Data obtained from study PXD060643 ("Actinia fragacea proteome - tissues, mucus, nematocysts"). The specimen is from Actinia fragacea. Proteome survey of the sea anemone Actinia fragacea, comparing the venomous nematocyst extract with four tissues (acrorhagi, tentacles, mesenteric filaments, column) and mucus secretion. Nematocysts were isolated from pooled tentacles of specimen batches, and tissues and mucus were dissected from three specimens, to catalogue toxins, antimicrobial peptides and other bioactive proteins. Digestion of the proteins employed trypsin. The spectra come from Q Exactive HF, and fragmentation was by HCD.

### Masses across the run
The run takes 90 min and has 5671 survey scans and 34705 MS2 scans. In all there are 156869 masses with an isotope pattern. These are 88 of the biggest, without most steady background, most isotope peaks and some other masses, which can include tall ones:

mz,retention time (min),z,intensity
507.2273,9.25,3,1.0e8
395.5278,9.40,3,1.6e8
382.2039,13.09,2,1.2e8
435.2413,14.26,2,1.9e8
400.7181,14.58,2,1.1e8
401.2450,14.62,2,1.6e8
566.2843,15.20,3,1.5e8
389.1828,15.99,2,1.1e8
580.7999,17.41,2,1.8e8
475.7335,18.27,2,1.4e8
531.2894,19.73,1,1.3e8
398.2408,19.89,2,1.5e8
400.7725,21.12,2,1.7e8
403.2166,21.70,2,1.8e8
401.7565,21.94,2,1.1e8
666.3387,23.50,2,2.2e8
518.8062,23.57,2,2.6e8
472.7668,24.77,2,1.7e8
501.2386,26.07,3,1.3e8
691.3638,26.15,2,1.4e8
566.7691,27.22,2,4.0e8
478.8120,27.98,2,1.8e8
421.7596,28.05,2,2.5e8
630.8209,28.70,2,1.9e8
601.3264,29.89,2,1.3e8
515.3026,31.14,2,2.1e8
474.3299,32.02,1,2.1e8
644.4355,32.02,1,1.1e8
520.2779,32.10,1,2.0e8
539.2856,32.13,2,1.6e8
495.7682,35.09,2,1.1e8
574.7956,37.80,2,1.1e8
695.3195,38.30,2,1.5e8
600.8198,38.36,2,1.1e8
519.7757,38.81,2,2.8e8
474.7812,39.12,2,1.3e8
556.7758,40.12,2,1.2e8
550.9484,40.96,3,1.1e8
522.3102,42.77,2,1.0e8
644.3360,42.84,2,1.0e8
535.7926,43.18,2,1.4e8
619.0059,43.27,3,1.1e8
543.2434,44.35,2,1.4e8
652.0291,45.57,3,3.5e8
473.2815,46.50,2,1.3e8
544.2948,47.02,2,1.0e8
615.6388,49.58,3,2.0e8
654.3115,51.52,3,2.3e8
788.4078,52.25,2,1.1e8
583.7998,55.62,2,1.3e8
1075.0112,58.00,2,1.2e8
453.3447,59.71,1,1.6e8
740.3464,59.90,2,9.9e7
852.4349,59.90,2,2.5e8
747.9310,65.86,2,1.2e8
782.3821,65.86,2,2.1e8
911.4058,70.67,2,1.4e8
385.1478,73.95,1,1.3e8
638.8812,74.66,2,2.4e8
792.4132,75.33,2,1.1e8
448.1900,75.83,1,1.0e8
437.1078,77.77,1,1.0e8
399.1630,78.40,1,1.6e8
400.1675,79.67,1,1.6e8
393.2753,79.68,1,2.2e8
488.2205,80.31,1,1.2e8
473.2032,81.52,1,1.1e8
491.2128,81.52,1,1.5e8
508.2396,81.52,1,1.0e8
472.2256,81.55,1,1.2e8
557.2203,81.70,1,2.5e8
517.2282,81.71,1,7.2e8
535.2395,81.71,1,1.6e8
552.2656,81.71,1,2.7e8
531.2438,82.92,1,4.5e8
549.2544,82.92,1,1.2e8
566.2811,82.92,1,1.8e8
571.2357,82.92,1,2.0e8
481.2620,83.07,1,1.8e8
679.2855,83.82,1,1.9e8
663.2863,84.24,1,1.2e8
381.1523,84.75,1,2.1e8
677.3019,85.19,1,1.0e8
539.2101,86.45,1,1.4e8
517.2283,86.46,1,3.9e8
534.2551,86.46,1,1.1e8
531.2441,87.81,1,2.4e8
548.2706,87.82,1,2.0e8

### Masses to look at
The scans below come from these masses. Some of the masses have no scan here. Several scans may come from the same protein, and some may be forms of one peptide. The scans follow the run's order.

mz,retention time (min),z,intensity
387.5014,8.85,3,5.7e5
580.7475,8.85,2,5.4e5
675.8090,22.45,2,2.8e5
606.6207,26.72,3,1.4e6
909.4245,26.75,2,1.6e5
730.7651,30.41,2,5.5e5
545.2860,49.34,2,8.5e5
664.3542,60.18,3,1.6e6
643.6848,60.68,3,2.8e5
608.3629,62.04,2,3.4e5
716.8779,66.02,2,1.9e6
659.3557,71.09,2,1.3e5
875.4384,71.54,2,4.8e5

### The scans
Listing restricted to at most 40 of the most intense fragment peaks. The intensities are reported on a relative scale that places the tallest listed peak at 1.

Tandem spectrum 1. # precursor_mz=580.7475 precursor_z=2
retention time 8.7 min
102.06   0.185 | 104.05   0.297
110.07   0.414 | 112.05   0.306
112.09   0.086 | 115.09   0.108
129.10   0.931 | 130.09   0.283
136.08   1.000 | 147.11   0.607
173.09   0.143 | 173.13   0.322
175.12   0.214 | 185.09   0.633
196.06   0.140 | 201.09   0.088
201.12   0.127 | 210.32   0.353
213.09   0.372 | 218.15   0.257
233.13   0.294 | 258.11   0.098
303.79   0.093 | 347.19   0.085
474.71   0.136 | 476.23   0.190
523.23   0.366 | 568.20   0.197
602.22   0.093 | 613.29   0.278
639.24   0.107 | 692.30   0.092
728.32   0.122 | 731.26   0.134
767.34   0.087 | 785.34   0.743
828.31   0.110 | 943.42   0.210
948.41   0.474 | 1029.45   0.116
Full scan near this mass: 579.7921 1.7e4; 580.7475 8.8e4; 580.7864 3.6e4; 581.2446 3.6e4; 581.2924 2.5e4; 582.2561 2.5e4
Assignment: DPYGDHEEAK - very strong
Source protein: Catenin alpha-2-like (LOC116299831, A0A6P8IB19, Actinia tenebrosa)
Identified fragments:
102.06,immonium E
110.07,immonium H
129.10,y1-H2O
130.09,y1-NH3
136.08,immonium Y
147.11,y1
173.09,internal-EA-CO
185.09,a2
201.09,internal-EA
201.12,y2-NH3
213.09,b2
218.15,y2
347.19,y3
474.71,y8^2
476.23,y4
523.23,y9^2
613.29,y5
728.32,y6
767.34,y7-H2O
785.34,y7
948.41,y8

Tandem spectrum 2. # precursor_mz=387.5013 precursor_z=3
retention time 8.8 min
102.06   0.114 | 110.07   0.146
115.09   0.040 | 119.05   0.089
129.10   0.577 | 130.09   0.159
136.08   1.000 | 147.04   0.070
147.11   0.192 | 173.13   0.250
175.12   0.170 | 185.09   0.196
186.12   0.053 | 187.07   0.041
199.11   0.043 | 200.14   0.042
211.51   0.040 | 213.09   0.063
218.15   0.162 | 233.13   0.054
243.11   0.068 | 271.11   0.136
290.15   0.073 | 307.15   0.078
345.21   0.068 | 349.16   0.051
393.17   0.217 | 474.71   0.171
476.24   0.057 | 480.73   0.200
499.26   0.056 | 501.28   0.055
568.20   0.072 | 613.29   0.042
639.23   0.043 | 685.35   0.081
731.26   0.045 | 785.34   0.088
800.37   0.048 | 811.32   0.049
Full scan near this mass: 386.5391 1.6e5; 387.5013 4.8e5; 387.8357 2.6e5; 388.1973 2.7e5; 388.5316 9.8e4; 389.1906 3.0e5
The same neutral mass as scan 1, at another charge and at about the same time. Recurring here: that scan's b2, y1, y2, y4, y5, y7 and y8^2.
Assignment: DPYGDHEEAK - very strong
Source protein: Catenin alpha-2-like (LOC116299831, A0A6P8IB19, Actinia tenebrosa)
Identified fragments:
102.06,immonium E
110.07,immonium H
129.10,y1-H2O
130.09,y1-NH3
136.08,immonium Y
147.11,y1
185.09,a2
200.14,y2-H2O
213.09,b2
218.15,y2
307.15,y5^2
349.16,y9^3
393.17,y7^2
474.71,y8^2
476.24,y4
613.29,y5
785.34,y7

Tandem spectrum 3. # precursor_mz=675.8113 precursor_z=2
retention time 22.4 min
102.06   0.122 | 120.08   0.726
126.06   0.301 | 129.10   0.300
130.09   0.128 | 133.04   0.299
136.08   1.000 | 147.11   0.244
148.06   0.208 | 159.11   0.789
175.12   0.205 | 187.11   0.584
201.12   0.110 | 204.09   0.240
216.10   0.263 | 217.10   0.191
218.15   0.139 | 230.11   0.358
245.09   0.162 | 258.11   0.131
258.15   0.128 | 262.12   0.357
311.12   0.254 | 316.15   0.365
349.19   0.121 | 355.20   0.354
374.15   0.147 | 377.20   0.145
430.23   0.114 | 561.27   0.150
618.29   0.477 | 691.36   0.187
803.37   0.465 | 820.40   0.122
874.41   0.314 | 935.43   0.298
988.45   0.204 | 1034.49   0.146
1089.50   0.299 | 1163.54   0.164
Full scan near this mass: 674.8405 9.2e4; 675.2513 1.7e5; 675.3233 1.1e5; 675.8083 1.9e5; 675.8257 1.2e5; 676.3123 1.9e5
Assignment: FNTNAGQGPDMAK - very strong
Source protein: Catenin alpha-2-like (LOC116299831, A0A6P8IB19, Actinia tenebrosa)
Identified fragments:
120.08,immonium F
129.10,y1-H2O
130.09,y1-NH3
147.11,y1
201.12,y2-NH3
218.15,y2
245.09,b2-NH3
262.12,b2
349.19,y3
561.27,y5
618.29,y6
803.37,y8
874.41,y9
988.45,y10
1089.50,y11

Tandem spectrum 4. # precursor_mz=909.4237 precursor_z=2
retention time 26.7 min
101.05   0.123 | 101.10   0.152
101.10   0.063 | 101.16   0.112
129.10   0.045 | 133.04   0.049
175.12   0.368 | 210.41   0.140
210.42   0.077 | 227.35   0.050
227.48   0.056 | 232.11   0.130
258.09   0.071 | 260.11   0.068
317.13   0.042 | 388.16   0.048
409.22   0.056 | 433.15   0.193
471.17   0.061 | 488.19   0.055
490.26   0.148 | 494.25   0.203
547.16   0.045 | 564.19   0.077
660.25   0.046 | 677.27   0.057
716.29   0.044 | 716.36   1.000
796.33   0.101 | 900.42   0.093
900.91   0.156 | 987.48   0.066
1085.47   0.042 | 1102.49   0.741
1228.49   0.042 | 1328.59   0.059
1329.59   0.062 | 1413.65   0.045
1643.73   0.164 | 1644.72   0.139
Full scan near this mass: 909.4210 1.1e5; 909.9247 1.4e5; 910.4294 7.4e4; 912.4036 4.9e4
Assignment: C(cam)VQSLQDRDPESLDR - strong
Source protein: Catenin alpha-2-like (LOC116299831, A0A6P8IB19, Actinia tenebrosa)
Identified fragments:
133.04,a1
175.12,y1
232.11,a2
260.11,b2
388.16,b3
490.26,y4
716.36,y6
900.42,prec-H2O^2
900.91,prec-NH3^2
1085.47,b9-NH3
1102.49,b9
1328.59,b11
1329.59,b11 13C
1413.65,y12-NH3
1643.73,b14

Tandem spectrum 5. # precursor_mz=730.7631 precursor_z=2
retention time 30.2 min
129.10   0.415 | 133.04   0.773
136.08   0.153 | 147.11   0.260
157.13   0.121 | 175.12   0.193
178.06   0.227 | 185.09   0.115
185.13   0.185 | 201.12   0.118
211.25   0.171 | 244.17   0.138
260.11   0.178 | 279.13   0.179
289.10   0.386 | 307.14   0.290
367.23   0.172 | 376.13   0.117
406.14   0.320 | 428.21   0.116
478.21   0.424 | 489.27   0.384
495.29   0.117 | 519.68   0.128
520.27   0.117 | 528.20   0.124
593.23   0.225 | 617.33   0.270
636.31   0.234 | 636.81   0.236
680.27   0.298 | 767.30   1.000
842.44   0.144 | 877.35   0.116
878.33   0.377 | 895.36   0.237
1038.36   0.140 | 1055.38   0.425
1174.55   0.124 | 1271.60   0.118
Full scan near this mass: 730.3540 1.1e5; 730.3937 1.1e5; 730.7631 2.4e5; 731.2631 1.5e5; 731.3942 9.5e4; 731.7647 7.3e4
Assignment: C(pyrocam)YVC(cam)QSSDGNC(cam)K - moderate
Source protein: CD59 glycoprotein-like (LOC116291007, A0A6P8HMV9, Actinia tenebrosa), if the peptide is right
Identified fragments:
129.10,y1-H2O
133.04,immonium C(cam)
136.08,immonium Y
147.11,y1
260.11,internal-VC(cam)
289.10,internal-C(cam)Q
307.14,y2
376.13,internal-C(cam)QS
406.14,b3
478.21,y4
519.68,y9-NH3^2
528.20,y9^2
593.23,y5
680.27,y6
767.30,y7
877.35,y8-H2O
878.33,y8-NH3
895.36,y8
1038.36,y9-NH3
1055.38,y9

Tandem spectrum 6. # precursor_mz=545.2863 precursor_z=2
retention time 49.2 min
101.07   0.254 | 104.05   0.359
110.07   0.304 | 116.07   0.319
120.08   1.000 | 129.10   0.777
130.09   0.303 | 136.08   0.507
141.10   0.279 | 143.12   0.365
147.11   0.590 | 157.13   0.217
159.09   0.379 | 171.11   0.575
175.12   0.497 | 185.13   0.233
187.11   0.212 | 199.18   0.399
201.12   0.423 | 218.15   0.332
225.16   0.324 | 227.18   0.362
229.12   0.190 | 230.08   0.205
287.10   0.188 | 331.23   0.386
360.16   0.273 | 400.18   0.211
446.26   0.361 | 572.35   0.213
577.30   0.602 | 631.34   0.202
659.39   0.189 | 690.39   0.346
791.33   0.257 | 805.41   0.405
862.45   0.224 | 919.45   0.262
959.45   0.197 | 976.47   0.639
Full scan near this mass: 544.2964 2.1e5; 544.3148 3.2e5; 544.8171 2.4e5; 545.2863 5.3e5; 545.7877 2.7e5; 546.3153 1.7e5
Assignment: LGNDLMDLAK - very strong
Source protein: Catenin alpha-2-like (LOC116299831, A0A6P8IB19, Actinia tenebrosa)
Identified fragments:
104.05,immonium M
129.10,y1-H2O
130.09,y1-NH3
143.12,a2
147.11,y1
157.13,internal-LA-CO
171.11,b2
185.13,internal-LA
201.12,y2-NH3
218.15,y2
229.12,internal-DL
230.08,internal-ND
287.10,internal-GND
331.23,y3
360.16,internal-DLM
400.18,b4
446.26,y4
577.30,y5
690.39,y6
805.41,y7
919.45,y8
959.45,y9-NH3
976.47,y9

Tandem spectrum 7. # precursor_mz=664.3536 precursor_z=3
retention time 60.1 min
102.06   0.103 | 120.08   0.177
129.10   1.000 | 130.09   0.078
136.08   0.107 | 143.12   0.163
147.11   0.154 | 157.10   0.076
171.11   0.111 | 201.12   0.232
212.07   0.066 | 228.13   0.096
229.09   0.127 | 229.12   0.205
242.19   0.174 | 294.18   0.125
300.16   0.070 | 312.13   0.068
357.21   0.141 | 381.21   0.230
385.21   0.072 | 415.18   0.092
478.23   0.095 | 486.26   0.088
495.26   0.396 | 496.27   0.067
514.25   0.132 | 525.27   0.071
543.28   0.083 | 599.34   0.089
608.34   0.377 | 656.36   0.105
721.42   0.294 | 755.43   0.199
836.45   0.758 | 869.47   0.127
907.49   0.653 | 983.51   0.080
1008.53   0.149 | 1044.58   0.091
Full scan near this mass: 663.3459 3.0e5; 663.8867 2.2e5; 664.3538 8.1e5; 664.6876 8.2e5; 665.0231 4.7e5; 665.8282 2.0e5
Assignment: LKDLEGVNNTADLLNSFK - very strong
Source protein: Catenin alpha-2-like (LOC116299831, A0A6P8IB19, Actinia tenebrosa)
Identified fragments:
102.06,immonium E
120.08,immonium F
129.10,y1-H2O
130.09,y1-NH3
147.11,y1
157.10,internal-GV
201.12,internal-DL-CO
228.13,internal-LN
229.09,internal-NN
229.12,internal-DL
242.19,b2
294.18,y2
300.16,internal-LEG
357.21,b3
381.21,y3
415.18,internal-DLEG
478.23,y4-NH3
495.26,y4
599.34,b5
608.34,y5
656.36,b6
721.42,y6
755.43,b7
836.45,y7
869.47,b8
907.49,y8
983.51,b9
1008.53,y9

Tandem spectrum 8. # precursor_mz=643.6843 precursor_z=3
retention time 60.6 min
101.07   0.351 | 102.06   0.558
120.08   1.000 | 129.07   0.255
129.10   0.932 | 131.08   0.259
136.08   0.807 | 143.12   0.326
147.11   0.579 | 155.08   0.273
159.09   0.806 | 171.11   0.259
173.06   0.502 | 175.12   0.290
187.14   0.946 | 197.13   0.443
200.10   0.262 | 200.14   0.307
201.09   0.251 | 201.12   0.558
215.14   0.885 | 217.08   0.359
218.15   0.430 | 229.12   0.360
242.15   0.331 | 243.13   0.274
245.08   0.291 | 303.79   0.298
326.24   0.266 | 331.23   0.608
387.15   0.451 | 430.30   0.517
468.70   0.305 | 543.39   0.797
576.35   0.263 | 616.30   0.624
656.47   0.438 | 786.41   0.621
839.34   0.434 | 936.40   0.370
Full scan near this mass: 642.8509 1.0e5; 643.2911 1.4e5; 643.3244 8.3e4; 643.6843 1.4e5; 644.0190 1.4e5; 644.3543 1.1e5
Assignment: ELTKWDEAGNEIIVLAK - strong
Source protein: Catenin alpha-2-like (LOC116299831, A0A6P8IB19, Actinia tenebrosa)
Identified fragments:
102.06,a1
129.10,y1-H2O
147.11,y1
159.09,immonium W
200.14,y2-H2O
201.12,y2-NH3
215.14,a2
218.15,y2
243.13,b2
326.24,internal-IIV
331.23,y3
430.30,y4
543.39,y5
656.47,y6

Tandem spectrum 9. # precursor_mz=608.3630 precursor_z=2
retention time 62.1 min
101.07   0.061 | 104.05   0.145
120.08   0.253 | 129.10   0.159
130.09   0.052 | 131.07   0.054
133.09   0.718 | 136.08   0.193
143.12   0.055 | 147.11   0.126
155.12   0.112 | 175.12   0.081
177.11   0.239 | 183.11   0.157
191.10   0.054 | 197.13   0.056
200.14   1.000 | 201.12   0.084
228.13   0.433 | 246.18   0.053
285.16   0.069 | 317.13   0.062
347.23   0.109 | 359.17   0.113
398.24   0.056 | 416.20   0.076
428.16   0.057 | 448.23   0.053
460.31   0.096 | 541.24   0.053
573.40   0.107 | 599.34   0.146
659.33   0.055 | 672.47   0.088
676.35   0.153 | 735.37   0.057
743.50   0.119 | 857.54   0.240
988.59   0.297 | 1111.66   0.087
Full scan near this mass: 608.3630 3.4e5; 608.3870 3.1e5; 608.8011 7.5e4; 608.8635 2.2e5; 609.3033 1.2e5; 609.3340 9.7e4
Assignment: NLMNAVILTVK - very strong
Source protein: Catenin alpha-2-like (LOC116299831, A0A6P8IB19, Actinia tenebrosa)
Identified fragments:
104.05,immonium M
129.10,y1-H2O
130.09,y1-NH3
147.11,y1
183.11,internal-TV-H2O
200.14,a2
201.12,internal-TV
228.13,b2
246.18,y2
285.16,internal-NAV
317.13,internal-MNA
347.23,y3
359.17,b3
398.24,internal-NAVI
416.20,internal-MNAV
460.31,y4
573.40,y5
672.47,y6
743.50,y7
857.54,y8
988.59,y9

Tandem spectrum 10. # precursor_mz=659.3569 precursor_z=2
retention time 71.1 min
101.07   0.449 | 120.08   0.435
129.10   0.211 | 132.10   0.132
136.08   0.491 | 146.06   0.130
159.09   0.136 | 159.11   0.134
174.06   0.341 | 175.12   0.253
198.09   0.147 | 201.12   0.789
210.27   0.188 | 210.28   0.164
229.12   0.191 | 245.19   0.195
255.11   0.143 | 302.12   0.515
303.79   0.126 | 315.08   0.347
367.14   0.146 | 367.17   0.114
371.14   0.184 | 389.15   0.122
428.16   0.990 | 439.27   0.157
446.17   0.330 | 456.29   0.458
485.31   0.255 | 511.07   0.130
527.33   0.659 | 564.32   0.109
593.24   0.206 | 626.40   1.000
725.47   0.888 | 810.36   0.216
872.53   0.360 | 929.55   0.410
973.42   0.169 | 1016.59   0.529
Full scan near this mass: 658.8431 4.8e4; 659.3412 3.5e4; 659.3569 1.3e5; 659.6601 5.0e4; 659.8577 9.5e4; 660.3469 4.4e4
Assignment: (ac)-MQSGFVVAPAIR - very strong
Source protein: Calcium-activated potassium channel subunit beta-4-like (LOC116303791, A0A6P8ISQ3, Actinia tenebrosa)
Identified fragments:
101.07,immonium Q
120.08,immonium F
146.06,a1
174.06,b1
175.12,y1
302.12,b2
371.14,b3-H2O
389.15,b3
428.16,b4-H2O
439.27,y4-NH3
446.17,b4
456.29,y4
527.33,y5
593.24,b5
626.40,y6
725.47,y7
872.53,y8
929.55,y9
1016.59,y10

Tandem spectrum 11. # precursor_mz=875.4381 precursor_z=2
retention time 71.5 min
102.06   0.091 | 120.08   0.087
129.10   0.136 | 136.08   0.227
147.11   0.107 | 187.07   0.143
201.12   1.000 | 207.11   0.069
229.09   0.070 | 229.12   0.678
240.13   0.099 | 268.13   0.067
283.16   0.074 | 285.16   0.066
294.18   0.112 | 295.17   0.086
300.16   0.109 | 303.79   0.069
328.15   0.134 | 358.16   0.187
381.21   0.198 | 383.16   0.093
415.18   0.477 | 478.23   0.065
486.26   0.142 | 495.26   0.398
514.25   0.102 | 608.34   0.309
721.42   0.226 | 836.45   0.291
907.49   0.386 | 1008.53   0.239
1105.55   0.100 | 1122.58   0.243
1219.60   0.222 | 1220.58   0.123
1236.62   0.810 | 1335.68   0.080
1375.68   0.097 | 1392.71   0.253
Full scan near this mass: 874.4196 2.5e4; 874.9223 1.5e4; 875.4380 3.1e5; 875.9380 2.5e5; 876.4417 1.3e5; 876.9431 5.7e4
Compared with scan 7, this peptide measures about 241.18 Da lighter. Shared peaks include that scan's y2, y3, y4, y5, y6, y7, y8 and y9. Moved by the same mass: that scan's b5 to 358.16 (b3 here), b6 to 415.18 (b4 here), b7 to 514.25 (b5 here).
Assignment: DLEGVNNTADLLNSFK - very strong
Source protein: Catenin alpha-2-like (LOC116299831, A0A6P8IB19, Actinia tenebrosa)
Identified fragments:
102.06,immonium E
120.08,immonium F
129.10,y1-H2O
147.11,y1
187.07,internal-EG
201.12,a2
229.09,internal-NN
229.12,b2
294.18,y2
300.16,internal-LEG
358.16,b3
381.21,y3
415.18,b4
478.23,y4-NH3
486.26,a5
495.26,y4
514.25,b5
608.34,y5
721.42,y6
836.45,y7
907.49,y8
1008.53,y9
1105.55,y10-NH3
1122.58,y10
1219.60,y11-NH3
1236.62,y11
1335.68,y12
1375.68,y13-NH3
1392.71,y13

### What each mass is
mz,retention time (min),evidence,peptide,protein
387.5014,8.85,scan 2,DPYGDHEEAK,Catenin alpha-2-like (A0A6P8IB19)
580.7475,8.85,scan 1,DPYGDHEEAK,Catenin alpha-2-like (A0A6P8IB19)
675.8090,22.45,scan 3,FNTNAGQGPDMAK,Catenin alpha-2-like (A0A6P8IB19)
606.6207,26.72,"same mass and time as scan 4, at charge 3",C(cam)VQSLQDRDPESLDR,Catenin alpha-2-like (A0A6P8IB19)
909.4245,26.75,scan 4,C(cam)VQSLQDRDPESLDR,Catenin alpha-2-like (A0A6P8IB19)
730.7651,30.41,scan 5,C(pyrocam)YVC(cam)QSSDGNC(cam)K (uncertain),"CD59 glycoprotein-like (A0A6P8HMV9), if the peptide is right"
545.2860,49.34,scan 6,LGNDLMDLAK,Catenin alpha-2-like (A0A6P8IB19)
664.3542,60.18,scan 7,LKDLEGVNNTADLLNSFK,Catenin alpha-2-like (A0A6P8IB19)
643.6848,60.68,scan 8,ELTKWDEAGNEIIVLAK,Catenin alpha-2-like (A0A6P8IB19)
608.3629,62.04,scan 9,NLMNAVILTVK,Catenin alpha-2-like (A0A6P8IB19)
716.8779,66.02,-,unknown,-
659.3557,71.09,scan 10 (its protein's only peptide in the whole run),(ac)-MQSGFVVAPAIR,Calcium-activated potassium channel subunit beta-4-like (A0A6P8ISQ3) (rests on one peptide)
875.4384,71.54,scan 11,DLEGVNNTADLLNSFK,Catenin alpha-2-like (A0A6P8IB19)

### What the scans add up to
- Scans 1, 2, 3, 4, 6, 7, 8, 9 and 11: 8 peptides of Catenin alpha-2-like (LOC116299831, A0A6P8IB19, Actinia tenebrosa). These scans cover residues 167-184, 186-195, 533-547, 608-617, 731-743, 1065-1081 and 1188-1198 of its 1272 residues.